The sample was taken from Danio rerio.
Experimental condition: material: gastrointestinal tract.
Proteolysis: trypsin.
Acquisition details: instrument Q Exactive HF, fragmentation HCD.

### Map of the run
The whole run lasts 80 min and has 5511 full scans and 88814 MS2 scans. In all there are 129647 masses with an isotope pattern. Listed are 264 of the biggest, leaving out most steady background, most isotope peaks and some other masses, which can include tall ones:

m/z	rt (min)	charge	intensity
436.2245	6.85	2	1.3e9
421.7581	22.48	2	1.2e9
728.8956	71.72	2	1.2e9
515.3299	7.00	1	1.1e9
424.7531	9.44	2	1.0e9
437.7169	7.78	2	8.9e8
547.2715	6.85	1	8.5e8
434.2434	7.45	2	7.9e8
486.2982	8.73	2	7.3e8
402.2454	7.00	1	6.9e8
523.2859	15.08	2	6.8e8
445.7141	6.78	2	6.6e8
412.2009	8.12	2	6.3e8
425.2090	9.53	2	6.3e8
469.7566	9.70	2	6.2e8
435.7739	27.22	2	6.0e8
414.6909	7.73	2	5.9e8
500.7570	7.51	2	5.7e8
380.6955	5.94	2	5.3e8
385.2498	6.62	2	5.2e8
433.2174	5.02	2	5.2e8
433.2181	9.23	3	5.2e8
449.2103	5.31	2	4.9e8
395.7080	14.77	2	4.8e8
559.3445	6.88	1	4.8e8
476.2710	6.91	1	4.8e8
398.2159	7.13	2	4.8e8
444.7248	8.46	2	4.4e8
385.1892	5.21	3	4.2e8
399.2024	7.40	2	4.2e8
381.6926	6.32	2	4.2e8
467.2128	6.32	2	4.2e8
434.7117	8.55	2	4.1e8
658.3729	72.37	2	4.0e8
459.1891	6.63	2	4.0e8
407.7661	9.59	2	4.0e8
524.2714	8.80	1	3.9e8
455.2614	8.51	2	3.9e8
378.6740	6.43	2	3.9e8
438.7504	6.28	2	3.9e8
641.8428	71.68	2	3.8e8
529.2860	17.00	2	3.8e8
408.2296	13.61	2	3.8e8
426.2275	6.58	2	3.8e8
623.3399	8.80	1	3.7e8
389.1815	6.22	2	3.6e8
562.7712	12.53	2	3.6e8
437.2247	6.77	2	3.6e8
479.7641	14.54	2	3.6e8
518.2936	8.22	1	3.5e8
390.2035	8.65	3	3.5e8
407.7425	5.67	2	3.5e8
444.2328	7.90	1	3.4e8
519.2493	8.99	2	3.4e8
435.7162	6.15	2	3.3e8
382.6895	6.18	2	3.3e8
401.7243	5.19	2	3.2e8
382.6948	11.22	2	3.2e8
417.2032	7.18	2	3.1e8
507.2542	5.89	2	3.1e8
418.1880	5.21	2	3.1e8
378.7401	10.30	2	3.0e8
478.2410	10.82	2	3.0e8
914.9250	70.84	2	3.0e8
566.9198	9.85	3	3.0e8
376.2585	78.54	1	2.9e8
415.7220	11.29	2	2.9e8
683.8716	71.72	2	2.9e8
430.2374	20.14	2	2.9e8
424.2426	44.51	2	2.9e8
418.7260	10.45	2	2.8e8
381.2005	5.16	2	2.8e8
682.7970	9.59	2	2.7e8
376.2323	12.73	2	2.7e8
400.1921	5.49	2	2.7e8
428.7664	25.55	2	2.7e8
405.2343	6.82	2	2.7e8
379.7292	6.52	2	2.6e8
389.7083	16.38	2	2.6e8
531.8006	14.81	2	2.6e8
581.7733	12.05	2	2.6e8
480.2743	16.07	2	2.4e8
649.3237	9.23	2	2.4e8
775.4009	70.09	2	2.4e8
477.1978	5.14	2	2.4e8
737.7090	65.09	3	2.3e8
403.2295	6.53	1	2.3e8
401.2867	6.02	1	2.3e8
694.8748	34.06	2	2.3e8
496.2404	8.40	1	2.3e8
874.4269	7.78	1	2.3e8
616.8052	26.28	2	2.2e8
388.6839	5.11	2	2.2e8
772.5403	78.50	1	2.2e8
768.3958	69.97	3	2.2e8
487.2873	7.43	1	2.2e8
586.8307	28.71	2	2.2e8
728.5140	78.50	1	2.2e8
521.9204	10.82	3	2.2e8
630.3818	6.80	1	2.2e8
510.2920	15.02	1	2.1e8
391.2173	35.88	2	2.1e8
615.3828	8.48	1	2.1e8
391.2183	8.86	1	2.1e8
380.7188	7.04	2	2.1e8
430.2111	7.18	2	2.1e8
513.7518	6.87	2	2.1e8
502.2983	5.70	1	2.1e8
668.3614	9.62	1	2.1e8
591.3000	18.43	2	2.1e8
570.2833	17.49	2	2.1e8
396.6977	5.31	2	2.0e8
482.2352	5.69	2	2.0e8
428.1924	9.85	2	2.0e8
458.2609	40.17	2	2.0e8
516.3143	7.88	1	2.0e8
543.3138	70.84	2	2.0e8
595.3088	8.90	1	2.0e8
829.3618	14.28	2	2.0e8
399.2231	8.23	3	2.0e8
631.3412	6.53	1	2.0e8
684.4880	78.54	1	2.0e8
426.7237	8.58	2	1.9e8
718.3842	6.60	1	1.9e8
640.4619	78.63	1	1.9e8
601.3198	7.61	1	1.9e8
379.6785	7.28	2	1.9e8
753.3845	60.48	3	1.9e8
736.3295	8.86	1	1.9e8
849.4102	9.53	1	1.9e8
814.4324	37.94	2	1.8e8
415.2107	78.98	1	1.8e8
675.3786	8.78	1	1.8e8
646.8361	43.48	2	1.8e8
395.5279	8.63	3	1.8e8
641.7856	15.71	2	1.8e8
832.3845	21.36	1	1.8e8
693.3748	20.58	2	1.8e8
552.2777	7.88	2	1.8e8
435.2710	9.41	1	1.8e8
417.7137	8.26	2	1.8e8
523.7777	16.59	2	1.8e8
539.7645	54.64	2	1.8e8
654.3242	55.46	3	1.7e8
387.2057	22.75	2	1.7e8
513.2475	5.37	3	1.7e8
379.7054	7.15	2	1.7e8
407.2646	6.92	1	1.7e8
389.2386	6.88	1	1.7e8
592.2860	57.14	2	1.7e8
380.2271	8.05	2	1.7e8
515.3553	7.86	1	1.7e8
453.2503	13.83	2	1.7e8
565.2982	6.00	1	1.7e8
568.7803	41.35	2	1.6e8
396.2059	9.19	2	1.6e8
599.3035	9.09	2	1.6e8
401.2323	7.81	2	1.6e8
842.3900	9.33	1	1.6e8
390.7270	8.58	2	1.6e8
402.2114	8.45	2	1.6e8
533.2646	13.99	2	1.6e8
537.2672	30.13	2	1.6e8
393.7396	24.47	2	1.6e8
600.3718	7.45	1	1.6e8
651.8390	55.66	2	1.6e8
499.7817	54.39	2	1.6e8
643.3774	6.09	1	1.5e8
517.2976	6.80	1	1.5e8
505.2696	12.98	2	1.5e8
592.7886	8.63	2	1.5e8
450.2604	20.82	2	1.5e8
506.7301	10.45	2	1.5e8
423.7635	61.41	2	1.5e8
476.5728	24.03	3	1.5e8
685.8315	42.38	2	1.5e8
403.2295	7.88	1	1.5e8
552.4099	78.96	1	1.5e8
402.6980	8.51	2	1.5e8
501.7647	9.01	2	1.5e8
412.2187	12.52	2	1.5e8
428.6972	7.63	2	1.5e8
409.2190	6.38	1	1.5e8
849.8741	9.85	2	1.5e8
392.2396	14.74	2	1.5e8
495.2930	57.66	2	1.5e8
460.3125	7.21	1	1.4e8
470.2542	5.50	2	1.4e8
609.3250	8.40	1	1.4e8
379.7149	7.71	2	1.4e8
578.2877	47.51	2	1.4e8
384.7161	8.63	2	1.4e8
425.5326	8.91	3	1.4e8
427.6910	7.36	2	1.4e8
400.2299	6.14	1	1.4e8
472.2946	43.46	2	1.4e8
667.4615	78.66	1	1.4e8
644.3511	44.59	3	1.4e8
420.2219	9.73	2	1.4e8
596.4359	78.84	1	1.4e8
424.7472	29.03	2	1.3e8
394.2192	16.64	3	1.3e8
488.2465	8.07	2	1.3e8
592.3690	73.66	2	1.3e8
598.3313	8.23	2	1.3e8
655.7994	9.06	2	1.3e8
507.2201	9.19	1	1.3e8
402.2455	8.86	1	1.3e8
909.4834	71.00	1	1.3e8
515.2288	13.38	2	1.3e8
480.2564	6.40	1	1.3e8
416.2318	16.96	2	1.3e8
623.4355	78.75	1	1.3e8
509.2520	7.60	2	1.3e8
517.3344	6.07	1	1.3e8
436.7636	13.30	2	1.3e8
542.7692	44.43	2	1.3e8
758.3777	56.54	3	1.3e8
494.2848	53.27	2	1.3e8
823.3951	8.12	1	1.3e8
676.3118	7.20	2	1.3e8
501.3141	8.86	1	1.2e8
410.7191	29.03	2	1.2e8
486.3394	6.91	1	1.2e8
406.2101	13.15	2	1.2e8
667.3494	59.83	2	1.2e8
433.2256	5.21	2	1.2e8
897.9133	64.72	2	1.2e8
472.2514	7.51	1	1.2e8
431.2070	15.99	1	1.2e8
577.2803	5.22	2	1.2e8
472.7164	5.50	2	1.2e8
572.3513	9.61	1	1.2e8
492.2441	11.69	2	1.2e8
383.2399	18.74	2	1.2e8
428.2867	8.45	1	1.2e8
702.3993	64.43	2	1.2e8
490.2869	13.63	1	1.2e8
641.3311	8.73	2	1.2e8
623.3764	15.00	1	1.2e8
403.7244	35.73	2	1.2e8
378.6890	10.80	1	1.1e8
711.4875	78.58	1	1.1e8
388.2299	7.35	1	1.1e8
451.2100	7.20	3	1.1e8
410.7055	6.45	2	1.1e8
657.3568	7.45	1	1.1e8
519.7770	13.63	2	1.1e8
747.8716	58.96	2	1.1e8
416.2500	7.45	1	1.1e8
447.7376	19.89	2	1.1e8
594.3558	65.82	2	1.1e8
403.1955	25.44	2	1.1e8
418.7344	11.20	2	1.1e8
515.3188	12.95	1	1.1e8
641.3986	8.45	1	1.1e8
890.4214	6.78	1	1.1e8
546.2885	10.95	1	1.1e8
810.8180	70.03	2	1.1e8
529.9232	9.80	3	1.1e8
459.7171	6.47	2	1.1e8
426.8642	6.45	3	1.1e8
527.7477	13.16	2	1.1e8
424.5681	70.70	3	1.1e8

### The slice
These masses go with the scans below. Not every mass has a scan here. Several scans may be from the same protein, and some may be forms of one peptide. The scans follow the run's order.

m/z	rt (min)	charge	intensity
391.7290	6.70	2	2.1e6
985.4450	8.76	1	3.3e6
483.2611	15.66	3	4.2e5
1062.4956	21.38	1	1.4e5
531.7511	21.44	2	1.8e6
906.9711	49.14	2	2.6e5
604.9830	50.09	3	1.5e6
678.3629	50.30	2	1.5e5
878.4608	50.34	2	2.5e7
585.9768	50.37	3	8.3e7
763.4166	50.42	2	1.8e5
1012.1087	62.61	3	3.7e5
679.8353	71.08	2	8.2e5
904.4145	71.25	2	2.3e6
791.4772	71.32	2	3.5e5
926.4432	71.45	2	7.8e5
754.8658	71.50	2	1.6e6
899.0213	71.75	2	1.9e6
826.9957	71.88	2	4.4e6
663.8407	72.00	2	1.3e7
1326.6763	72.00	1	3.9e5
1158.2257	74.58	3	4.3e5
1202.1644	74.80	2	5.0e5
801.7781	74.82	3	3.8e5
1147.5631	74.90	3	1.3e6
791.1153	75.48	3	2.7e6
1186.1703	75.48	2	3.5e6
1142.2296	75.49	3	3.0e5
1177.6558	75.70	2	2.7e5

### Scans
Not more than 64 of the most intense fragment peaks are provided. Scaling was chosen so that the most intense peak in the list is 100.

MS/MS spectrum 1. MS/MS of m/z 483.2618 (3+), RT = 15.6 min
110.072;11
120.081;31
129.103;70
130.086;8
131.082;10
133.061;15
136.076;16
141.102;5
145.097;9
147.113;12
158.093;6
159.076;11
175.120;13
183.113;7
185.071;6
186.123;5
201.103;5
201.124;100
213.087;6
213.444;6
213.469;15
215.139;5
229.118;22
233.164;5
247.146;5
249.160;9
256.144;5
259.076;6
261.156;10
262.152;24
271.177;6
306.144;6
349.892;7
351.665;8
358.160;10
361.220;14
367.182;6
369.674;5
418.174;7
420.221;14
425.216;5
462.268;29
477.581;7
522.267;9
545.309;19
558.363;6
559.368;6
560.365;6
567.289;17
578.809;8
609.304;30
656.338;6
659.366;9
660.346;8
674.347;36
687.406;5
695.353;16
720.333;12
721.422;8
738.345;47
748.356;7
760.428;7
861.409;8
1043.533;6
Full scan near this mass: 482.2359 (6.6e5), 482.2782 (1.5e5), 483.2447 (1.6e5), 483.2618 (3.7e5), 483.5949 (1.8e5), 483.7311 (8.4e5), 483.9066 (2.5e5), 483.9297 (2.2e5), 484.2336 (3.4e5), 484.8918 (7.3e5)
Proposed sequence: KYIYK(+57.02)QFSASR (leaning)
Fragment annotation: 120.08 immonium F, 136.08 immonium Y, 158.09 y(1)-NH3, 175.12 y(1), 262.15 y(2), 306.14 internal FSA, 420.22 y(4), 477.58 precursor-NH3^3, 522.27 y(8)^2, 567.29 y(5), 578.81 y(9)^2, 660.35 y(10)^2, 695.35 y(6), 1043.53 y(8)

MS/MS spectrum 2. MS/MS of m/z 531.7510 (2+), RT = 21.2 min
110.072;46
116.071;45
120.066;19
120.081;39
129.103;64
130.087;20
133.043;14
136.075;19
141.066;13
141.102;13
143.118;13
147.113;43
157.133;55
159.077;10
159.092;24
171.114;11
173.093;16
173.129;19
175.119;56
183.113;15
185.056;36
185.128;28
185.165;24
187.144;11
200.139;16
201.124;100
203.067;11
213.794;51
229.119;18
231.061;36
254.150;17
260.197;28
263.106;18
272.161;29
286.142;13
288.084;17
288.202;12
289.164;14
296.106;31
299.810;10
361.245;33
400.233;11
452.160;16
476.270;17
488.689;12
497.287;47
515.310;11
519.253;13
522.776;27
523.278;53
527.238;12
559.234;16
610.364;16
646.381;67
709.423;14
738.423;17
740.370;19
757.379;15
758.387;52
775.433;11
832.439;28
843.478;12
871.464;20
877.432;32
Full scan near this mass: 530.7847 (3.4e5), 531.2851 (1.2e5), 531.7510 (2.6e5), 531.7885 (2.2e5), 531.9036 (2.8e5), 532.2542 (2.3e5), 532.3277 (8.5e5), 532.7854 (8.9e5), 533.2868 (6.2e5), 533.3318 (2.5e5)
Proposed sequence: DDGEGIDTLK (confident)
Fragment annotation: 129.10 y(1)-H2O, 130.09 y(1)-NH3, 147.11 y(1), 203.07 a(2), 231.06 b(2), 260.20 y(2), 286.14 internal GID, 288.08 b(3), 361.25 y(3), 476.27 y(4), 646.38 y(6), 758.39 y(7)-NH3, 775.43 y(7), 832.44 y(8)

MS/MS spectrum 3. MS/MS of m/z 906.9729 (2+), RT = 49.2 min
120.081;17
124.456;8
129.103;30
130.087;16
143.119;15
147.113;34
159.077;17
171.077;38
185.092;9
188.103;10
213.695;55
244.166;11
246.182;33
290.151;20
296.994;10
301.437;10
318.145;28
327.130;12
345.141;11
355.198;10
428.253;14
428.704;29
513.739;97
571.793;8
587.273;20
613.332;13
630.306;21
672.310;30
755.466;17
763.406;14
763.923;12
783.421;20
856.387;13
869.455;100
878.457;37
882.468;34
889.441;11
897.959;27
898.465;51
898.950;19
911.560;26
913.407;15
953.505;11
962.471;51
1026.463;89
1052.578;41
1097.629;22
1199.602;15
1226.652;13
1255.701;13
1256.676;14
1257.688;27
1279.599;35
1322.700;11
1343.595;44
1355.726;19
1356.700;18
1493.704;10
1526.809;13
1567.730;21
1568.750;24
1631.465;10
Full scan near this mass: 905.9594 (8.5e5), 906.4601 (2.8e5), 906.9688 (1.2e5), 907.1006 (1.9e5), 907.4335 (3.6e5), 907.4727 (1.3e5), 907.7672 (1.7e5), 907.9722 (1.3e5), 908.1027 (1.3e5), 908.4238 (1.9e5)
Proposed sequence: (+57.02)-ETGLEEADRPLLGEVK (tentative); alternatively E(+57.02)TGLEEADRPLLGEVK (doubtful)
The site of the modification is ambiguous.
Fragment annotation (top candidate): 129.10 y(1)-H2O, 130.09 y(1)-NH3, 147.11 y(1), 159.08 a(1), 246.18 y(2), 327.13 b(3)-H2O, 345.14 b(3), 587.27 b(5), 755.47 y(7), 763.41 y(14)^2, 897.96 precursor-H2O^2, 898.47 precursor-NH3^2, 911.56 y(8), 1097.63 y(10), 1226.65 y(11), 1355.73 y(12), 1567.73 b(14)

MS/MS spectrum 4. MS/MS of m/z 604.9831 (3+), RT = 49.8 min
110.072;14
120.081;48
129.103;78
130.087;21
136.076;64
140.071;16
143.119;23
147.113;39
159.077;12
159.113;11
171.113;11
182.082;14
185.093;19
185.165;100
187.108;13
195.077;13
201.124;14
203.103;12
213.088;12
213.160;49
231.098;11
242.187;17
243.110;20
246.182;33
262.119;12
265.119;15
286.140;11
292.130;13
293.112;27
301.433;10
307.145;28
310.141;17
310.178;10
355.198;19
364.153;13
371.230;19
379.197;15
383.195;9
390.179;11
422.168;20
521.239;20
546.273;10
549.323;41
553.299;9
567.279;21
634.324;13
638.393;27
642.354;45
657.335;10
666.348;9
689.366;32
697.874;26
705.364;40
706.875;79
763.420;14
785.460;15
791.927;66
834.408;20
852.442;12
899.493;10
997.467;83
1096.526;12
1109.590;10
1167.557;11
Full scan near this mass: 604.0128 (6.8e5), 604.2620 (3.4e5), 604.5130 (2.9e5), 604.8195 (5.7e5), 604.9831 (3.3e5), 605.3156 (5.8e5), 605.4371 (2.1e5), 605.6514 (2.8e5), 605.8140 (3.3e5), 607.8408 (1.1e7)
Proposed sequence: ETGLEE(+57.02)ADRPLLGEVK (doubtful)
Fragment annotation: 129.10 y(1)-H2O, 130.09 y(1)-NH3, 147.11 y(1), 203.10 a(2), 213.09 b(2)-H2O, 231.10 b(2), 246.18 y(2), 286.14 internal GEV, 383.20 b(4)-H2O, 549.32 y(10)^2, 642.35 y(11)^2, 697.87 y(12)-H2O^2, 706.88 y(12)^2, 763.42 y(13)^2, 791.93 y(14)^2

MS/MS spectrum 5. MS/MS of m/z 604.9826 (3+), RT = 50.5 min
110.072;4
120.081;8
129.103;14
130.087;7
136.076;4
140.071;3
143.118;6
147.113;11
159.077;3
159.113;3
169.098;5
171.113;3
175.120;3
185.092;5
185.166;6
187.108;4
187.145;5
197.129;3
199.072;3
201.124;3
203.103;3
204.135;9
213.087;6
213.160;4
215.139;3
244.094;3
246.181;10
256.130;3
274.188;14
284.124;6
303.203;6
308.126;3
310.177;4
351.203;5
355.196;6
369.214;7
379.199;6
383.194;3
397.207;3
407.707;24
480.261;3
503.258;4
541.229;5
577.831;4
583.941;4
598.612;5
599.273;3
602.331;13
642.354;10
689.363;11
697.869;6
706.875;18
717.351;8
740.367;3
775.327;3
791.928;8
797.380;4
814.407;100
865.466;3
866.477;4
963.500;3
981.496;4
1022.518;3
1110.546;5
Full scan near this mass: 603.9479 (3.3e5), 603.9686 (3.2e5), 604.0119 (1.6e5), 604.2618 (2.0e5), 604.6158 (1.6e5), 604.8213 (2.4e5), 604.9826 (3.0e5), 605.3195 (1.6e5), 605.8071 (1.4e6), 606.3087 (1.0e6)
Proposed sequence: ETGLEEAD(+57.02)RPLLGEVK (doubtful); alternatively ETGLEEADRPLLGE(+57.02)VK (doubtful)
The site of the modification is ambiguous.
Fragment annotation (top candidate): 129.10 y(1)-H2O, 130.09 y(1)-NH3, 147.11 y(1), 203.10 a(2), 213.09 b(2)-H2O, 246.18 y(2), 383.19 b(4)-H2O, 577.83 y(10)^2, 642.35 y(11)^2, 697.87 y(12)-H2O^2, 706.88 y(12)^2, 791.93 y(14)^2

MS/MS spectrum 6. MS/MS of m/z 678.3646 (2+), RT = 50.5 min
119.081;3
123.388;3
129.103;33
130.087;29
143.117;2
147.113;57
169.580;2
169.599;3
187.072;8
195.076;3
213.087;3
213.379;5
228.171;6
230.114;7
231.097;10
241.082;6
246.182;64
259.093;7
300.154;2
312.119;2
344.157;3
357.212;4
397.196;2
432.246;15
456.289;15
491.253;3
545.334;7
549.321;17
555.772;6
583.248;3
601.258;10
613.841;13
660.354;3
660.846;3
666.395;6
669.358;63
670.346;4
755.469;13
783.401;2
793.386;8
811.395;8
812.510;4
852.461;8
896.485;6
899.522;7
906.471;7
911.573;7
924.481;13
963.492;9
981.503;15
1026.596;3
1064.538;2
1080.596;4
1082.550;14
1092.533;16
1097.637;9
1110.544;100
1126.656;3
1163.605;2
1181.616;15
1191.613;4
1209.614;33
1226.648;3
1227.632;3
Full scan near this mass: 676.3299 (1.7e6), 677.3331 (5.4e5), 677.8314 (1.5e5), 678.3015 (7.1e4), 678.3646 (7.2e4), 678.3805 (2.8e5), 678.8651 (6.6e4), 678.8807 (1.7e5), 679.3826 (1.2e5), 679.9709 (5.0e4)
Proposed sequence: EEADRPLLGEVK (confident)
Fragment annotation: 129.10 y(1)-H2O, 130.09 y(1)-NH3, 147.11 y(1), 187.07 internal AD, 228.17 y(2)-H2O, 231.10 a(2), 241.08 b(2)-H2O, 246.18 y(2), 259.09 b(2), 300.15 internal LGE, 312.12 b(3)-H2O, 357.21 y(3)-H2O, 397.20 b(7)-H2O^2, 432.25 y(4), 456.29 y(8)^2, 491.25 b(9)^2, 545.33 y(5), 549.32 y(10)^2, 555.77 b(10)^2, 583.25 b(5)-H2O, 601.26 b(5), 613.84 y(11)^2, 669.36 precursor-H2O^2, 755.47 y(7), 783.40 a(7), 793.39 b(7)-H2O, 811.40 b(7), 896.49 a(8), 906.47 b(8)-H2O, 911.57 y(8), 924.48 b(8), 963.49 b(9)-H2O, 981.50 b(9), 1026.60 y(9), 1082.55 a(10), 1092.53 b(10)-H2O, 1097.64 y(10), 1110.54 b(10), 1181.62 a(11), 1191.61 b(11)-H2O, 1209.61 b(11)

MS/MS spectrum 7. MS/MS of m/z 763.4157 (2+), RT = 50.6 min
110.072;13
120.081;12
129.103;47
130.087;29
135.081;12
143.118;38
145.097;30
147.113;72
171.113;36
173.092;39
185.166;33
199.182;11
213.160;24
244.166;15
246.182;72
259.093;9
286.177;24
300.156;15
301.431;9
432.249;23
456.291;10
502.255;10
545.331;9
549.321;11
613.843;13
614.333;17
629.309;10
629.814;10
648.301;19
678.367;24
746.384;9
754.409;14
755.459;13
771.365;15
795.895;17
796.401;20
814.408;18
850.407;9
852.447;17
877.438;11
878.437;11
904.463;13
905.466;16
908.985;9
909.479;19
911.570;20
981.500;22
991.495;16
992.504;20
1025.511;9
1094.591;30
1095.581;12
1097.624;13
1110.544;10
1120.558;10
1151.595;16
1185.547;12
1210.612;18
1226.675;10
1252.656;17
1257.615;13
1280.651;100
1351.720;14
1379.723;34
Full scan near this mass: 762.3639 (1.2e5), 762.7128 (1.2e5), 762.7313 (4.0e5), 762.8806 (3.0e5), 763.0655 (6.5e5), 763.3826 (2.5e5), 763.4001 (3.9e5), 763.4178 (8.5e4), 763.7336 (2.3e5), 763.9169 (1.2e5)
Relative to scan 6, this peptide measures about 170.10 Da heavier. The peaks in common include that scan's y(4), y(5), y(7), y(8), y(8)^2, y(10), y(10)^2 and y(11)^2. Shifted by that mass: scan 6's b(5) to 771.37 (b(7) here), b(7) to 981.50 (b(9) here), b(8) to 1094.59 (b(10) here), b(9) to 1151.60 (b(11) here), b(10) to 1280.65 (b(12) here).
Proposed sequence: GLEEADRPLLGEVK (confident)
Fragment annotation: 129.10 y(1)-H2O, 130.09 y(1)-NH3, 143.12 a(2), 147.11 y(1), 171.11 b(2), 246.18 y(2), 259.09 internal EE, 300.16 b(3), 432.25 y(4), 456.29 y(8)^2, 545.33 y(5), 549.32 y(10)^2, 613.84 y(11)^2, 678.37 y(12)^2, 754.41 precursor-H2O^2, 755.46 y(7), 771.37 b(7), 850.41 b(8)-H2O, 911.57 y(8), 981.50 b(9), 1094.59 b(10), 1097.62 y(10), 1151.60 b(11), 1226.68 y(11), 1252.66 a(12), 1280.65 b(12), 1351.72 a(13), 1379.72 b(13)

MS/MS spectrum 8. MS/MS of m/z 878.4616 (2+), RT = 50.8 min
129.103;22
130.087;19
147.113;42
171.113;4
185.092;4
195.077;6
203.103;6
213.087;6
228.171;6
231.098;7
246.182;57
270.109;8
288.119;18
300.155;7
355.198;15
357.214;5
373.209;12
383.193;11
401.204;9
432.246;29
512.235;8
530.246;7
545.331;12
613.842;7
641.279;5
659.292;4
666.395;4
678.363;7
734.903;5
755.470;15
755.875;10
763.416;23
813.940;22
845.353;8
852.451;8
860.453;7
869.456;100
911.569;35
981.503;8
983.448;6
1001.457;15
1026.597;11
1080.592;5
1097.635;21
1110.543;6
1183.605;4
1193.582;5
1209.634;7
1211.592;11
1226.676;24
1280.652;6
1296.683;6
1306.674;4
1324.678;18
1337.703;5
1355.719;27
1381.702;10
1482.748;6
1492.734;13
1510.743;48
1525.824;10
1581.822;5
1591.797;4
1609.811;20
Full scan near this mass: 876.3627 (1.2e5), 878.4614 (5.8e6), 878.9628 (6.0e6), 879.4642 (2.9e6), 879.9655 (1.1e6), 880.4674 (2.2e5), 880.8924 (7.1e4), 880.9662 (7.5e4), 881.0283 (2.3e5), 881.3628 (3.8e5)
Compared with scan 7, the neutral mass is about 230.09 Da heavier. The peaks in common include that scan's y(4), y(5), y(7), y(8), y(10), y(11), y(11)^2 and y(12)^2. Shifted by that mass: that scan's b(2) to 401.20 (b(4) here), b(3) to 530.25 (b(5) here), b(7) to 1001.46 (b(9) here), b(9) to 1211.59 (b(11) here), b(10) to 1324.68 (b(12) here).
Proposed sequence: ETGLEEADRPLLGEVK (confident)
Fragment annotation: 129.10 y(1)-H2O, 130.09 y(1)-NH3, 147.11 y(1), 171.11 internal GL, 203.10 a(2), 213.09 b(2)-H2O, 228.17 y(2)-H2O, 231.10 b(2), 246.18 y(2), 270.11 b(3)-H2O, 288.12 b(3), 300.16 internal GLE, 357.21 y(3)-H2O, 373.21 a(4), 383.19 b(4)-H2O, 401.20 b(4), 432.25 y(4), 512.24 b(5)-H2O, 530.25 b(5), 545.33 y(5), 613.84 y(11)^2, 641.28 b(6)-H2O, 659.29 b(6), 678.36 y(12)^2, 734.90 y(13)^2, 755.47 y(7), 755.88 b(14)^2, 763.42 y(14)^2, 813.94 y(15)^2, 845.35 b(8), 869.46 precursor-H2O^2, 911.57 y(8), 983.45 b(9)-H2O, 1001.46 b(9), 1026.60 y(9), 1097.64 y(10), 1183.61 a(11), 1193.58 b(11)-H2O, 1211.59 b(11), 1226.68 y(11), 1296.68 a(12), 1306.67 b(12)-H2O, 1324.68 b(12), 1337.70 y(12)-H2O, 1355.72 y(12), 1381.70 b(13), 1482.75 a(14), 1492.73 b(14)-H2O, 1510.74 b(14), 1525.82 y(14), 1581.82 a(15), 1591.80 b(15)-H2O, 1609.81 b(15)

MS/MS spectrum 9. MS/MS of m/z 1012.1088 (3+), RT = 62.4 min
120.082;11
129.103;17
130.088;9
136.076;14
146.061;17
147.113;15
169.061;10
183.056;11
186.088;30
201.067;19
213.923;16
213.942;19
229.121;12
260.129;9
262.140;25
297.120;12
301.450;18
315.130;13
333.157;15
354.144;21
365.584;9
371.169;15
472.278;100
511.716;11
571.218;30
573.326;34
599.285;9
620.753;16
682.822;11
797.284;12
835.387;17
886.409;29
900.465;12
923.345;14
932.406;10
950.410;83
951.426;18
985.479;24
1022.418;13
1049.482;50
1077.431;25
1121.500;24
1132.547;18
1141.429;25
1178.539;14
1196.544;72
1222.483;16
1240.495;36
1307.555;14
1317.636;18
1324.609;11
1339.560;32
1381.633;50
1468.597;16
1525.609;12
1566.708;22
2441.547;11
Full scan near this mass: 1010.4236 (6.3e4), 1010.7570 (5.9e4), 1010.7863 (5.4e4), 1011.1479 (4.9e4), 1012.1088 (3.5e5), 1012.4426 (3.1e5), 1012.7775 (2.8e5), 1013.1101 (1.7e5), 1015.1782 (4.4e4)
Proposed sequence: W(+31.99)YDYHTNEVVEGQGQFVDM(+15.99)DTPLDK (leaning)
Fragment annotation: 120.08 immonium F, 129.10 y(1)-H2O, 130.09 y(1)-NH3, 136.08 immonium Y, 147.11 y(1), 186.09 internal GQ, 262.14 y(2), 297.12 internal EGQ-H2O, 315.13 internal EGQ, 333.16 internal GQF, 354.14 a(2), 371.17 internal GQGQ, 472.28 y(4), 571.22 b(8)^2, 573.33 y(5), 620.75 b(9)^2, 797.28 b(5), 835.39 y(7), 886.41 y(8)-CH4SO, 932.41 y(8)-H2O, 950.41 y(8), 985.48 y(9)-CH4SO, 1049.48 y(9), 1132.55 y(10)-CH4SO, 1141.43 b(8), 1178.54 y(10)-H2O, 1196.54 y(10), 1222.48 b(9)-H2O, 1240.50 b(9), 1317.64 y(12)-CH4SO, 1324.61 y(11), 1339.56 b(10), 1381.63 y(12), 1468.60 b(11), 1525.61 b(12), 1566.71 y(14)

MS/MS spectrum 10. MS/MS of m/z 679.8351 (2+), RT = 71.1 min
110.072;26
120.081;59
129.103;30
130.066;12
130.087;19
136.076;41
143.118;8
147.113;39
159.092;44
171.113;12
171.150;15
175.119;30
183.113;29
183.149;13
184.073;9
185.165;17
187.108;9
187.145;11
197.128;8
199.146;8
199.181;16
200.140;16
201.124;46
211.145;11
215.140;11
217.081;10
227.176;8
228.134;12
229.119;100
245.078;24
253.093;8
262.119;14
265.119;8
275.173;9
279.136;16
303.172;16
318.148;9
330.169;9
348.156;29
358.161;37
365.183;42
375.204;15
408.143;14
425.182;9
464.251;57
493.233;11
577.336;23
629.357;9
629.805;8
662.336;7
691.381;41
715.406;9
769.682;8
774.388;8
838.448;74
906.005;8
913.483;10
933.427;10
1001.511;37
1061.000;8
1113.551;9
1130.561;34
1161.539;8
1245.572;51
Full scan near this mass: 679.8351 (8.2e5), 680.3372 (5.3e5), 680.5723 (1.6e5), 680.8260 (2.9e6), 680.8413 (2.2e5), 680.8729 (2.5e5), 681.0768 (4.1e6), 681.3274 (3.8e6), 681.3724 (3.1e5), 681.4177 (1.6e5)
Proposed sequence: IDEYFNIVW(+31.99)K (fairly confident)
Fragment annotation: 120.08 immonium F, 129.10 y(1)-H2O, 130.09 y(1)-NH3, 136.08 immonium Y, 147.11 y(1), 159.09 immonium W, 200.14 internal NI-CO, 201.12 a(2), 217.08 internal DE-CO, 228.13 internal NI, 229.12 b(2), 245.08 internal DE, 262.12 internal FN, 318.15 internal VW(+31.99), 330.17 a(3), 348.16 y(2)-NH3, 358.16 b(3), 365.18 y(2), 375.20 internal FNI, 408.14 internal DEY, 425.18 internal YFN, 464.25 y(3), 577.34 y(4), 691.38 y(5), 838.45 y(6), 1001.51 y(7), 1130.56 y(8), 1245.57 y(9)

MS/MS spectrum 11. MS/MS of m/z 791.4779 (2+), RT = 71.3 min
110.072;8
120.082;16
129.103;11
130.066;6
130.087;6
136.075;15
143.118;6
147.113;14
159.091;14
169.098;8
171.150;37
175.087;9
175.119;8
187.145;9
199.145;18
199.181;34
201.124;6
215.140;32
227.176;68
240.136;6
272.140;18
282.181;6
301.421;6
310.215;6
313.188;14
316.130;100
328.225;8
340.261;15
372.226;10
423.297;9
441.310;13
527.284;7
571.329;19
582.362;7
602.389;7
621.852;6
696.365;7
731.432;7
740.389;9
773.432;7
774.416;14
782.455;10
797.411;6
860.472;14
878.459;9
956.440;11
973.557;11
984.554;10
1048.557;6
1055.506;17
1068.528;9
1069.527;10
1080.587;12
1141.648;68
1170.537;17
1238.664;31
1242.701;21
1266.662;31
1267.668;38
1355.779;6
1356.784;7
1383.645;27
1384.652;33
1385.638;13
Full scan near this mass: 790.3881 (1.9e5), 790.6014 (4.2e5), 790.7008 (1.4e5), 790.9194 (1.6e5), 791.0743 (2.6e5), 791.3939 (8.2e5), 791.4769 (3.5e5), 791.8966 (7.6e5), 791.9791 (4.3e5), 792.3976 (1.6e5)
Proposed sequence: LLITPALEEGVTVVK (confident)
Fragment annotation: 129.10 y(1)-H2O, 130.09 y(1)-NH3, 147.11 y(1), 199.18 a(2), 227.18 b(2), 282.18 internal PAL, 328.23 y(3)-NH3, 340.26 b(3), 423.30 b(4)-H2O, 441.31 b(4), 571.33 y(11)^2, 602.39 y(6), 621.85 y(12)^2, 731.43 y(7), 860.47 y(8), 973.56 y(9), 1141.65 y(11), 1242.70 y(12), 1355.78 y(13), 1356.78 y(13) iso1

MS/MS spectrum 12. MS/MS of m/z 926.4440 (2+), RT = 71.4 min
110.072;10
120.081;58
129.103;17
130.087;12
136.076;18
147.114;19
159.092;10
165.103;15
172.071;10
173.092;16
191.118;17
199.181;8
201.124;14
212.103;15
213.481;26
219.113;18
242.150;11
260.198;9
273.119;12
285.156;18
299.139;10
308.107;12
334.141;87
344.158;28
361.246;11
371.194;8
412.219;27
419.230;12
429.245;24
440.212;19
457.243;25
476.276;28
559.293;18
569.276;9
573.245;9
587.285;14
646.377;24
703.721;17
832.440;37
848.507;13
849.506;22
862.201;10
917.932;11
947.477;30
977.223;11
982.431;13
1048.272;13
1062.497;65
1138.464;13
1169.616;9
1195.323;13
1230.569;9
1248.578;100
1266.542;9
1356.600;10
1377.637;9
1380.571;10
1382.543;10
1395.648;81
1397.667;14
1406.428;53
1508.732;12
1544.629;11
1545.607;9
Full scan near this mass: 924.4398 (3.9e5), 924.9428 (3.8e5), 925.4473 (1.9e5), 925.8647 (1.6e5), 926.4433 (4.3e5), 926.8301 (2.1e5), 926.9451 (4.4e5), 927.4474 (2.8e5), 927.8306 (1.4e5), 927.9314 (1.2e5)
Against scan 2, this peptide measures about 789.39 Da heavier. Shared peaks include scan 2's y(1), y(2), y(3), y(4), y(6) and y(8).
Proposed sequence: ATGNLFWDDGEGIDTLK (confident)
Fragment annotation: 120.08 immonium F, 129.10 y(1)-H2O, 130.09 y(1)-NH3, 147.11 y(1), 159.09 immonium W, 172.07 internal GN, 173.09 b(2), 212.10 b(3)-H2O, 260.20 y(2), 273.12 internal TGN, 285.16 internal GNL, 344.16 b(4), 361.25 y(3), 429.25 a(5), 440.21 b(5)-NH3, 457.24 b(5), 476.28 y(4), 587.29 b(6)-NH3, 646.38 y(6), 832.44 y(8), 917.93 precursor-NH3^2, 947.48 y(9), 1062.50 y(10), 1230.57 y(11)-H2O, 1248.58 y(11), 1377.64 y(12)-H2O, 1395.65 y(12), 1508.73 y(13)

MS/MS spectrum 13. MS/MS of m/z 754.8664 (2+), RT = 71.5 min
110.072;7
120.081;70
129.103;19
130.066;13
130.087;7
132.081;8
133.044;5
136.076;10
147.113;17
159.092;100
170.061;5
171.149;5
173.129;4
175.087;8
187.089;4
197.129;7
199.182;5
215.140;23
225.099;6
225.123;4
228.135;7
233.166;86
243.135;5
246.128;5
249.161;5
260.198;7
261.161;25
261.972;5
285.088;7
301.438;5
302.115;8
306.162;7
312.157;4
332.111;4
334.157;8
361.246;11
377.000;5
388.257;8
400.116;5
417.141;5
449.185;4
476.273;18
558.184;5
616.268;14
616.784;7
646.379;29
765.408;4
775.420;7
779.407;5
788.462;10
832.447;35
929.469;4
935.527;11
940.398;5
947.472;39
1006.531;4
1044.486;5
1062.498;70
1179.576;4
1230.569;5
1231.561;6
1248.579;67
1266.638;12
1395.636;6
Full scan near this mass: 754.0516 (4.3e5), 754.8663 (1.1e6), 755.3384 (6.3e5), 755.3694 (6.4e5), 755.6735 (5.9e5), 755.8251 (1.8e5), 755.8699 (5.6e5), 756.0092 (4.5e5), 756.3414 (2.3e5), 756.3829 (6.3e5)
Relative to scan 12, this peptide measures about 343.16 Da lighter. Shared peaks include that scan's y(3), y(4), y(6), y(8), y(9), y(10), y(11) and y(12).
Proposed sequence: LFWDDGEGIDTLK (confident)
Fragment annotation: 120.08 immonium F, 129.10 y(1)-H2O, 130.09 y(1)-NH3, 147.11 y(1), 159.09 immonium W, 197.13 internal TL-H2O, 215.14 internal TL, 233.17 a(2), 260.20 y(2), 261.16 b(2), 302.12 internal WD, 306.16 internal FW-CO, 334.16 internal FW, 361.25 y(3), 417.14 internal WDD, 449.19 internal FWD, 476.27 y(4), 646.38 y(6), 775.42 y(7), 832.45 y(8), 929.47 y(9)-H2O, 947.47 y(9), 1044.49 y(10)-H2O, 1062.50 y(10), 1230.57 y(11)-H2O, 1231.56 y(11)-NH3, 1248.58 y(11), 1395.64 y(12)

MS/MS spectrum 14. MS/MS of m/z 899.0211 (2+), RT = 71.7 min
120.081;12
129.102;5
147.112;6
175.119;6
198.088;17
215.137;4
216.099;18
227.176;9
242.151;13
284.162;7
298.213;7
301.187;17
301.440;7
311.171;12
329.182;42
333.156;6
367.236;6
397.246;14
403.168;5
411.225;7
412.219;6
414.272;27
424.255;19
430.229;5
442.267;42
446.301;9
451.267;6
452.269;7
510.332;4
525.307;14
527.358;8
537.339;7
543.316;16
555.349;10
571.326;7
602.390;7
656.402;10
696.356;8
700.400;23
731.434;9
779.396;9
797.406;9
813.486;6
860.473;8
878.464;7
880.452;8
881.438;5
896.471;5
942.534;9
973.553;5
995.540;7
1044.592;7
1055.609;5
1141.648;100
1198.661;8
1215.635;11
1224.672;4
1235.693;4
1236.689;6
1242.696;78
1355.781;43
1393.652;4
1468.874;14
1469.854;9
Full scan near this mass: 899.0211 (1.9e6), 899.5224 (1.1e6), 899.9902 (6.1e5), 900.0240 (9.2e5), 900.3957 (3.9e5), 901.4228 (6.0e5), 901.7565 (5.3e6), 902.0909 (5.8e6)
Against scan 11, the neutral mass is about 215.09 Da heavier. Recurring here: that scan's y(6), y(7), y(8), y(9), y(11), y(11)^2, y(12) and y(13). Moved by the same mass: scan 11's b(2) to 442.27 (b(5) here), b(3) to 555.35 (b(6) here), b(4) to 656.40 (b(7) here).
Proposed sequence: GSALLITPALEEGVTVVK (confident)
Fragment annotation: 129.10 y(1)-H2O, 147.11 y(1), 198.09 b(3)-H2O, 215.14 internal IT, 216.10 b(3), 227.18 internal LL, 298.21 internal ALL, 301.19 a(4), 311.17 b(4)-H2O, 329.18 b(4), 411.23 internal PALE, 414.27 a(5), 424.26 b(5)-H2O, 442.27 b(5), 446.30 y(4), 527.36 y(5)-H2O, 537.34 b(6)-H2O, 555.35 b(6), 571.33 y(11)^2, 602.39 y(6), 656.40 b(7), 731.43 y(7), 860.47 y(8), 973.55 y(9), 1044.59 y(10), 1141.65 y(11), 1224.67 y(12)-H2O, 1242.70 y(12), 1355.78 y(13), 1468.87 y(14)

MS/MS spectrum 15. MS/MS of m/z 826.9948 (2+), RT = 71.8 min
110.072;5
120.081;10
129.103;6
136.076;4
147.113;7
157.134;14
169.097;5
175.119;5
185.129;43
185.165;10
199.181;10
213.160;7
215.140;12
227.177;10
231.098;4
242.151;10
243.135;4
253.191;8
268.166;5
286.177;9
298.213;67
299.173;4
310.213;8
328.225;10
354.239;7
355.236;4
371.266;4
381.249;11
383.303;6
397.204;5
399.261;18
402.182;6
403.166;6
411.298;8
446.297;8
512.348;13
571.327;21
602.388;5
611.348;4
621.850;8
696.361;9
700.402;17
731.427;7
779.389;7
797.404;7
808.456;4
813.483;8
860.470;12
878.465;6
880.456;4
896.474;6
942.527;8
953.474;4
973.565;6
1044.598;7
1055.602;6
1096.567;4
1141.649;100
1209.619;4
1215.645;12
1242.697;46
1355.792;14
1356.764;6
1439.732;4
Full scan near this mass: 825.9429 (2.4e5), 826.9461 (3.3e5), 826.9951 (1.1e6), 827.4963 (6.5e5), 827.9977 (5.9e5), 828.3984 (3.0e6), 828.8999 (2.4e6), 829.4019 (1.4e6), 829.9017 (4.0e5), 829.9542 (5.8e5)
Relative to scan 11, the neutral mass is about 71.03 Da heavier. The peaks in common include scan 11's y(7), y(8), y(9), y(11), y(11)^2, y(12), y(12)^2 and y(13). Moved by the same mass: that scan's b(2) to 298.21 (b(3) here), b(3) to 411.30 (b(4) here), b(4) to 512.35 (b(5) here).
Proposed sequence: ALLITPALEEGVTVVK (confident)
Fragment annotation: 129.10 y(1)-H2O, 147.11 y(1), 157.13 a(2), 169.10 internal PA, 185.13 b(2), 199.18 internal LL-CO, 215.14 internal IT, 227.18 internal LL, 243.14 internal LE, 298.21 b(3), 328.23 y(3)-NH3, 383.30 a(4), 399.26 internal VTVV, 411.30 b(4), 446.30 y(4), 512.35 b(5), 571.33 y(11)^2, 602.39 y(6), 621.85 y(12)^2, 731.43 y(7), 860.47 y(8), 973.57 y(9), 1044.60 y(10), 1141.65 y(11), 1242.70 y(12), 1355.79 y(13)

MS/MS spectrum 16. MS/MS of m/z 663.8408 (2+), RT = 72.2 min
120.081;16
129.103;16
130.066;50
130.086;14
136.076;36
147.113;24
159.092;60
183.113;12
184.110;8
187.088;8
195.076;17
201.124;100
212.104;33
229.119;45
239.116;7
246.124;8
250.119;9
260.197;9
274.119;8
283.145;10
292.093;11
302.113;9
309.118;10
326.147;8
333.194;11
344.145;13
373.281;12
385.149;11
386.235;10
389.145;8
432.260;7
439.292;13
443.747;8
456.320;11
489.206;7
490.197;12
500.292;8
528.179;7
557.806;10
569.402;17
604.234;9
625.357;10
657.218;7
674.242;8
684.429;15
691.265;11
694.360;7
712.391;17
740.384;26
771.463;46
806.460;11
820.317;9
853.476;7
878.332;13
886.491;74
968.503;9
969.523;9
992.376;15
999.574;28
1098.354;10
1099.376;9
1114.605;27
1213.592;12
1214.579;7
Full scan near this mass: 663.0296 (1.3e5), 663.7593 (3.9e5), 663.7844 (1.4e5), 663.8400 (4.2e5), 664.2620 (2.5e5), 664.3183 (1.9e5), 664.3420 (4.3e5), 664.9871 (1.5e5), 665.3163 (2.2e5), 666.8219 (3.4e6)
Compared with scan 10, this peptide measures about 31.99 Da lighter. Recurring here: scan 10's b(2) and y(1). Shifted by that mass: that scan's y(2) to 333.19, y(3) to 432.26, y(6) to 806.46, y(7) to 969.52, y(9) to 1213.59.
Proposed sequence: IDEYFNIVWK (confident)
Fragment annotation: 120.08 immonium F, 129.10 y(1)-H2O, 130.09 y(1)-NH3, 136.08 immonium Y, 147.11 y(1), 159.09 immonium W, 201.12 a(2), 229.12 b(2), 333.19 y(2), 432.26 y(3), 806.46 y(6), 969.52 y(7), 1213.59 y(9)

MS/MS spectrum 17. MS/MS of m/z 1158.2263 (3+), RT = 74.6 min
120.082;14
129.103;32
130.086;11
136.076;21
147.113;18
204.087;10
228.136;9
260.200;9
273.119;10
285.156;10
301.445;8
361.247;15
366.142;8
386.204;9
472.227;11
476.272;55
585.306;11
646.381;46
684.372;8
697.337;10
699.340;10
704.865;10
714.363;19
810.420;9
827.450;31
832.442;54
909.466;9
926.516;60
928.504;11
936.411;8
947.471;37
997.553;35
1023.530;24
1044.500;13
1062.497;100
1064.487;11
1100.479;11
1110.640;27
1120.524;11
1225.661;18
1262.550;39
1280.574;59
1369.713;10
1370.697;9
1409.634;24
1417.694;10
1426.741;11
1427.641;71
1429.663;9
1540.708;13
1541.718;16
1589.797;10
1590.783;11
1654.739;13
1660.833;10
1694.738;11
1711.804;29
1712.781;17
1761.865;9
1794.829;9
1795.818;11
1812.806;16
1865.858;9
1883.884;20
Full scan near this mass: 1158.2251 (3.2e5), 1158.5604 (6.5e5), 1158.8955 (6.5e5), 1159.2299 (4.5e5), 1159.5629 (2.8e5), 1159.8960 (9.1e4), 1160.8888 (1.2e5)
Against scan 12, the neutral mass is about 1620.78 Da heavier. Recurring here: scan 12's y(1), y(2), y(3), y(4), y(6), y(8), y(9) and y(10).
Proposed sequence: KNPM(+15.99)NLLVALDGSGYATGNLFW(+31.99)DDGEGIDTLK (leaning); alternatively KNP(+15.99)MNLLVALDGSGYATGNLFW(+31.99)DDGEGIDTLK (doubtful)
The site of the modification is ambiguous.
Fragment annotation (top candidate): 120.08 immonium F, 129.10 y(1)-H2O, 130.09 y(1)-NH3, 136.08 immonium Y, 147.11 y(1), 228.14 internal NL, 260.20 y(2), 273.12 internal TGN, 285.16 internal GNL, 361.25 y(3), 386.20 internal TGNL, 472.23 internal PM(+15.99)NL, 476.27 y(4), 585.31 internal PM(+15.99)NLL, 646.38 y(6), 697.34 b(6)-NH3, 704.87 b(14)-H2O^2, 714.36 b(6), 810.42 b(7)-NH3, 827.45 b(7), 832.44 y(8), 926.52 b(8), 947.47 y(9), 997.55 b(9), 1023.53 b(20)^2, 1044.50 y(10)-H2O, 1062.50 y(10), 1110.64 b(10), 1225.66 b(11), 1262.55 y(11)-H2O, 1280.57 y(11), 1369.71 b(13), 1409.63 y(12)-H2O, 1426.74 b(14), 1427.64 y(12), 1540.71 y(13), 1541.72 y(13) iso1, 1589.80 b(15), 1654.74 y(14), 1660.83 b(16), 1694.74 y(15)-NH3, 1711.80 y(15), 1761.87 b(17), 1794.83 y(16)-H2O, 1795.82 y(16)-NH3, 1812.81 y(16), 1865.86 y(17)-H2O, 1883.88 y(17)

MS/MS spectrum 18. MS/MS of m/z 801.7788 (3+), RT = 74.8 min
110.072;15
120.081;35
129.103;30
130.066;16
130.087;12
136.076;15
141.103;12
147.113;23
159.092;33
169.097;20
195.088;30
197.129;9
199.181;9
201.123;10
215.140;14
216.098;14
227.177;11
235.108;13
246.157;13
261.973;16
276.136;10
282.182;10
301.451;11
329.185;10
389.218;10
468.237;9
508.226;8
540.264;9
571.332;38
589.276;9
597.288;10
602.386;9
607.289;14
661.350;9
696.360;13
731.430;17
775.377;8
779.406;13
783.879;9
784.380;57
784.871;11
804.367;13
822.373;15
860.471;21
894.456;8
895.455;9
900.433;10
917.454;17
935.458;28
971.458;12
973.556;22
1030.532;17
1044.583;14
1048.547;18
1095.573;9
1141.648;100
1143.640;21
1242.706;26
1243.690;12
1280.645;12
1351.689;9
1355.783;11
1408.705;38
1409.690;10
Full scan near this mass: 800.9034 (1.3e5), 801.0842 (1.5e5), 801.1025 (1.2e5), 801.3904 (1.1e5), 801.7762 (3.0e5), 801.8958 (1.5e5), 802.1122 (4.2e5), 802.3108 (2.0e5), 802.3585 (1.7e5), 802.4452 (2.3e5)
Relative to scan 14, the neutral mass is about 606.29 Da heavier. The peaks in common include that scan's y(7), y(8), y(9), y(10), y(11), y(11)^2, y(12) and y(13). Shifted by that mass: that scan's b(3) to 822.37 (b(7) here), b(4) to 935.46 (b(8) here), b(5) to 1048.55 (b(9) here).
Proposed sequence: QFLW(+31.99)GSALLITPALEEGVTVVK (fairly confident)
Fragment annotation: 120.08 immonium F, 129.10 y(1)-H2O, 130.09 y(1)-NH3, 141.10 internal PA-CO, 147.11 y(1), 159.09 immonium W, 169.10 internal PA, 199.18 internal LL-CO, 201.12 internal VT, 215.14 y(4)-NH3^2, 216.10 internal GSA, 227.18 internal LL, 276.14 b(2), 282.18 internal PAL, 329.19 internal GSAL, 389.22 b(3), 540.26 internal PALEE, 571.33 y(11)^2, 589.28 b(4)-H2O, 597.29 internal PALEEG, 602.39 y(6), 607.29 b(4), 731.43 y(7), 804.37 b(7)-H2O, 822.37 b(7), 860.47 y(8), 917.45 b(8)-H2O, 935.46 b(8), 973.56 y(9), 1030.53 b(9)-H2O, 1044.58 y(10), 1048.55 b(9), 1141.65 y(11), 1242.71 y(12), 1355.78 y(13)

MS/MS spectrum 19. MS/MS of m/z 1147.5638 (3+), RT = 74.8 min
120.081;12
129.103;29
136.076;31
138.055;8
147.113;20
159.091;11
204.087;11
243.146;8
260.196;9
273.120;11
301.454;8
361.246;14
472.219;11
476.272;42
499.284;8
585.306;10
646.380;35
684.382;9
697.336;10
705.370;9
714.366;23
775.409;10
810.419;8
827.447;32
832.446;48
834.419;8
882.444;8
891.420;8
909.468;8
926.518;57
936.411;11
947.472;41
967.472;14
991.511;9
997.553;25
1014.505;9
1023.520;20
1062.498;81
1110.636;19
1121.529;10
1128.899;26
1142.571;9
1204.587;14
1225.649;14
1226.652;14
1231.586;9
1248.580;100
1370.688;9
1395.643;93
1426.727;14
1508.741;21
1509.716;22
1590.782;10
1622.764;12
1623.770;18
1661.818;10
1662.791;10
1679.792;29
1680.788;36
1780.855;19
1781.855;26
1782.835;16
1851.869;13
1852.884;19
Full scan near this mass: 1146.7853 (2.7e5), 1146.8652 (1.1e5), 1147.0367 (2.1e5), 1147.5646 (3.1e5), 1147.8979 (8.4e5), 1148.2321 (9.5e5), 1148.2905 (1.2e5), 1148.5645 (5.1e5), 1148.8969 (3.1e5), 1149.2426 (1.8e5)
Against scan 12, the neutral mass is about 1588.80 Da heavier. The peaks in common include that scan's y(4), y(6), y(8), y(9), y(10), y(11), y(12) and y(13).
Proposed sequence: KNPM(+15.99)NLLVALDGSGYATGNLFWDDGEGIDTLK (confident)
Fragment annotation: 120.08 immonium F, 129.10 y(1)-H2O, 136.08 immonium Y, 147.11 y(1), 159.09 immonium W, 243.15 b(2), 260.20 y(2), 273.12 internal TGN, 361.25 y(3), 476.27 y(4), 499.28 b(9)^2, 585.31 internal PM(+15.99)NLL, 646.38 y(6), 697.34 b(6)-NH3, 705.37 b(14)-NH3^2, 714.37 b(6), 775.41 y(7), 810.42 b(7)-NH3, 827.45 b(7), 832.45 y(8), 926.52 b(8), 947.47 y(9), 997.55 b(9), 1014.51 b(20)-H2O^2, 1023.52 b(20)^2, 1062.50 y(10), 1110.64 b(10), 1225.65 b(11), 1226.65 b(11) iso1, 1248.58 y(11), 1395.64 y(12), 1426.73 b(14), 1508.74 y(13), 1590.78 y(30)-H2O^2, 1622.76 y(14), 1623.77 y(14) iso1, 1662.79 y(15)-NH3, 1679.79 y(15), 1680.79 y(15) iso1, 1780.86 y(16), 1781.86 y(16) iso1, 1851.87 y(17), 1852.88 y(17) iso1

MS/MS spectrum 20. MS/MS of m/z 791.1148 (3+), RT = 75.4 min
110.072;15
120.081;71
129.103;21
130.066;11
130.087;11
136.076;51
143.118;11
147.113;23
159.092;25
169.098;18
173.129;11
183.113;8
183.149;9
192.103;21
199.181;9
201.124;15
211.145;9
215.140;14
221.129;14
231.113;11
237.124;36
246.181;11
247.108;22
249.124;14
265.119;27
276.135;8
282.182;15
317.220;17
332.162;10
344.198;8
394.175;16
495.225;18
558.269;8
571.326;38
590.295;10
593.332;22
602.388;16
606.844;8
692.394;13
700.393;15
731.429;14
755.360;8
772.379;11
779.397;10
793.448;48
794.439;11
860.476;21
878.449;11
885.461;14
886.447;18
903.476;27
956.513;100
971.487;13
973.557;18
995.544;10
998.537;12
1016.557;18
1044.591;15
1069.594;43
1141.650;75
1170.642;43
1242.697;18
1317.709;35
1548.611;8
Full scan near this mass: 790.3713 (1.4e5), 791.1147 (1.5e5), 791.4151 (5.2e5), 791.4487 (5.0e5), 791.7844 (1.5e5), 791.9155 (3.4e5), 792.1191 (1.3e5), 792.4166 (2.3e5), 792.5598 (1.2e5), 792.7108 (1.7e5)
Relative to scan 18, this peptide measures about 31.99 Da lighter. The peaks in common include scan 18's y(6), y(7), y(8), y(9), y(10), y(11), y(11)^2 and y(12). Moved by the same mass: that scan's b(8) to 903.48, b(9) to 1016.56.
Proposed sequence: QFLWGSALLITPALEEGVTVVK (confident)
Fragment annotation: 120.08 immonium F, 129.10 y(1)-H2O, 130.09 y(1)-NH3, 147.11 y(1), 159.09 immonium W, 169.10 internal PA, 173.13 y(3)^2, 183.11 internal VT-H2O, 201.12 internal VT, 215.14 y(4)-NH3^2, 246.18 y(2), 276.14 b(2), 282.18 internal PAL, 558.27 b(4)-NH3, 571.33 y(11)^2, 602.39 y(6), 731.43 y(7), 772.38 b(7)-H2O, 860.48 y(8), 885.46 b(8)-H2O, 886.45 b(8)-NH3, 903.48 b(8), 973.56 y(9), 1016.56 b(9), 1044.59 y(10), 1141.65 y(11), 1242.70 y(12)

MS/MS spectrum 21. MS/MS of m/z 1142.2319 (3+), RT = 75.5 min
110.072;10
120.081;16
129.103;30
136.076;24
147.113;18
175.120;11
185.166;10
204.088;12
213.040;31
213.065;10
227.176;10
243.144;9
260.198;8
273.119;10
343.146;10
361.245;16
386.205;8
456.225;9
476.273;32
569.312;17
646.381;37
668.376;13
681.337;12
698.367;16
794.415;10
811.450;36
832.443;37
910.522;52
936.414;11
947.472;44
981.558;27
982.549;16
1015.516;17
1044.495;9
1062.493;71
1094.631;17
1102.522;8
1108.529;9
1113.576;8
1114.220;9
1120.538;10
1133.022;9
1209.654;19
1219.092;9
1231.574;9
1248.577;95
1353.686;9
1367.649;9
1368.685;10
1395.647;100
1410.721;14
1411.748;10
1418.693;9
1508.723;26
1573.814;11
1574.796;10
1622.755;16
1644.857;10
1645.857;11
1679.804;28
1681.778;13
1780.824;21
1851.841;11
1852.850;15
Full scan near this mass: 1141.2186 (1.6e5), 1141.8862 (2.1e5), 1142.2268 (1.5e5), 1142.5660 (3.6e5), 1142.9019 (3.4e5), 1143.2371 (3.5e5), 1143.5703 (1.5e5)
Compared with scan 19, this peptide measures about 16.00 Da lighter. Shared peaks include scan 19's y(10), y(11), y(12), y(13), y(14), y(15), y(16) and y(17). Shifted by that mass: that scan's b(6) to 698.37, b(7) to 811.45, b(8) to 910.52, b(9) to 981.56, b(10) to 1094.63.
Proposed sequence: KNPMNLLVALDGSGYATGNLFWDDGEGIDTLK (confident)
Fragment annotation: 120.08 immonium F, 129.10 y(1)-H2O, 136.08 immonium Y, 147.11 y(1), 227.18 internal LL, 243.14 b(2), 260.20 y(2), 273.12 internal TGN, 343.15 internal NPM, 361.25 y(3), 386.21 internal TGNL, 456.23 internal PMNL, 476.27 y(4), 569.31 internal PMNLL, 646.38 y(6), 681.34 b(6)-NH3, 698.37 b(6), 794.42 b(7)-NH3, 811.45 b(7), 832.44 y(8), 910.52 b(8), 947.47 y(9), 981.56 b(9), 1015.52 b(20)^2, 1044.50 y(10)-H2O, 1062.49 y(10), 1094.63 b(10), 1108.53 y(21)^2, 1209.65 b(11), 1248.58 y(11), 1395.65 y(12), 1410.72 b(14), 1418.69 b(27)^2, 1508.72 y(13), 1573.81 b(15), 1622.76 y(14), 1644.86 b(16), 1645.86 b(16) iso1, 1679.80 y(15), 1780.82 y(16), 1851.84 y(17), 1852.85 y(17) iso1

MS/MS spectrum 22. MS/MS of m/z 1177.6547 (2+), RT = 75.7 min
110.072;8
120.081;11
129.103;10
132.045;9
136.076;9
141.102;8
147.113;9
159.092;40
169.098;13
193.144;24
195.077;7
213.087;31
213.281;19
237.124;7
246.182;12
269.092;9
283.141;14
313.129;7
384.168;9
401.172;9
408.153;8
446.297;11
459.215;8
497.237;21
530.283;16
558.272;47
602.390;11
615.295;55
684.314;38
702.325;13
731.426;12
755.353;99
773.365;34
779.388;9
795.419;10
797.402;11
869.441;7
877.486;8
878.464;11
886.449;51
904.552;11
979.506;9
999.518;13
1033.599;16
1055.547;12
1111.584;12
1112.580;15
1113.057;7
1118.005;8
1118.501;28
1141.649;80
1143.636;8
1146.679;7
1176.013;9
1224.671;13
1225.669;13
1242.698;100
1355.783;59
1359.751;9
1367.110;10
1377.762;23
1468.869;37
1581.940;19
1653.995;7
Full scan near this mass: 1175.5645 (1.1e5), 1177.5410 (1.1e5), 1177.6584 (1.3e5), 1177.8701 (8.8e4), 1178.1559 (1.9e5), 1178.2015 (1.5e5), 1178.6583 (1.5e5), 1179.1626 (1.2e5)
Against scan 20, this peptide measures about 17.03 Da lighter. Recurring here: that scan's y(1), y(2), y(6), y(7), y(11) and y(12). Moved by the same mass: scan 20's b(8) to 886.45.
Proposed sequence: (-17.03)-QFLWGSALLITPALEEGVTVVK (confident)
Fragment annotation: 120.08 immonium F, 129.10 y(1)-H2O, 141.10 internal PA-CO, 147.11 y(1), 159.09 immonium W, 169.10 internal PA, 246.18 y(2), 446.30 y(4), 558.27 b(4), 602.39 y(6), 615.30 b(5), 684.31 b(6)-H2O, 702.33 b(6), 731.43 y(7), 755.35 b(7)-H2O, 773.37 b(7), 886.45 b(8), 1141.65 y(11), 1225.67 y(12)-NH3, 1242.70 y(12), 1355.78 y(13), 1468.87 y(14), 1581.94 y(15)

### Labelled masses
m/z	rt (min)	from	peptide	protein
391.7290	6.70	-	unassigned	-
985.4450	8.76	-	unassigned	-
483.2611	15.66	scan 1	KYIYK(+57.02)QFSASR (uncertain)	Sucrase-isomaltase, intestinal (A0AC58HWA7), if the peptide is right
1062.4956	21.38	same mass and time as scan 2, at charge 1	DDGEGIDTLK	Sucrase-isomaltase, intestinal (A0AC58HWA7)
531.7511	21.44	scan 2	DDGEGIDTLK	Sucrase-isomaltase, intestinal (A0AC58HWA7)
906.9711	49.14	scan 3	(+57.02)-ETGLEEADRPLLGEVK (only a guess)	Sucrase-isomaltase, intestinal (A0AC58HWA7), if the peptide is right
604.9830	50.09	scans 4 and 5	ETGLEE(+57.02)ADRPLLGEVK (only a guess)	Sucrase-isomaltase, intestinal (A0AC58HWA7), if the peptide is right
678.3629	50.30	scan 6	EEADRPLLGEVK	Sucrase-isomaltase, intestinal (A0AC58HWA7)
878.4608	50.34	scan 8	ETGLEEADRPLLGEVK	Sucrase-isomaltase, intestinal (A0AC58HWA7)
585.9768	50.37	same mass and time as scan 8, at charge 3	ETGLEEADRPLLGEVK	Sucrase-isomaltase, intestinal (A0AC58HWA7)
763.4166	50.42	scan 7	GLEEADRPLLGEVK	Sucrase-isomaltase, intestinal (A0AC58HWA7)
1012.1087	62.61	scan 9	W(+31.99)YDYHTNEVVEGQGQFVDM(+15.99)DTPLDK (uncertain)	Sucrase-isomaltase, intestinal (A0AC58HWA7), if the peptide is right
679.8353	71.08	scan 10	IDEYFNIVW(+31.99)K	Sucrase-isomaltase, intestinal (A0AC58HWA7)
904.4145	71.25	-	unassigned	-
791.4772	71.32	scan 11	LLITPALEEGVTVVK	Sucrase-isomaltase, intestinal (A0AC58HWA7)
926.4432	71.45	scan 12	ATGNLFWDDGEGIDTLK	Sucrase-isomaltase, intestinal (A0AC58HWA7)
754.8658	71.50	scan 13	LFWDDGEGIDTLK	Sucrase-isomaltase, intestinal (A0AC58HWA7)
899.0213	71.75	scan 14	GSALLITPALEEGVTVVK	Sucrase-isomaltase, intestinal (A0AC58HWA7)
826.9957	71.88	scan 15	ALLITPALEEGVTVVK	Sucrase-isomaltase, intestinal (A0AC58HWA7)
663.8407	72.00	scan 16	IDEYFNIVWK	Sucrase-isomaltase, intestinal (A0AC58HWA7)
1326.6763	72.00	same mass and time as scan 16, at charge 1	IDEYFNIVWK	Sucrase-isomaltase, intestinal (A0AC58HWA7)
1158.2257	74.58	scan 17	KNPM(+15.99)NLLVALDGSGYATGNLFW(+31.99)DDGEGIDTLK (site uncertain)	Sucrase-isomaltase, intestinal (A0AC58HWA7)
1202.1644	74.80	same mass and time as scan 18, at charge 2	QFLW(+31.99)GSALLITPALEEGVTVVK	Sucrase-isomaltase, intestinal (A0AC58HWA7)
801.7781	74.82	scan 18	QFLW(+31.99)GSALLITPALEEGVTVVK	Sucrase-isomaltase, intestinal (A0AC58HWA7)
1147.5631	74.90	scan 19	KNPM(+15.99)NLLVALDGSGYATGNLFWDDGEGIDTLK	Sucrase-isomaltase, intestinal (A0AC58HWA7)
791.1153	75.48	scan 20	QFLWGSALLITPALEEGVTVVK	Sucrase-isomaltase, intestinal (A0AC58HWA7)
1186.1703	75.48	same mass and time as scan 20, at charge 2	QFLWGSALLITPALEEGVTVVK	Sucrase-isomaltase, intestinal (A0AC58HWA7)
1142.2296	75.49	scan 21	KNPMNLLVALDGSGYATGNLFWDDGEGIDTLK	Sucrase-isomaltase, intestinal (A0AC58HWA7)
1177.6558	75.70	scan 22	(-17.03)-QFLWGSALLITPALEEGVTVVK	Sucrase-isomaltase, intestinal (A0AC58HWA7)

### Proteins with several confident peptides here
- Scans 2, 6, 7, 8, 10, 11, 12, 13, 14, 15, 16, 17, 18, 19, 20, 21 and 22: 12 peptides of Sucrase-isomaltase, intestinal (si, A0AC58HWA7). These scans cover residues 1610-1631, 1688-1719, 1740-1755 and 1800-1809 of its 1809 residues. Scans 1, 3, 4, 5 and 9 may belong here too.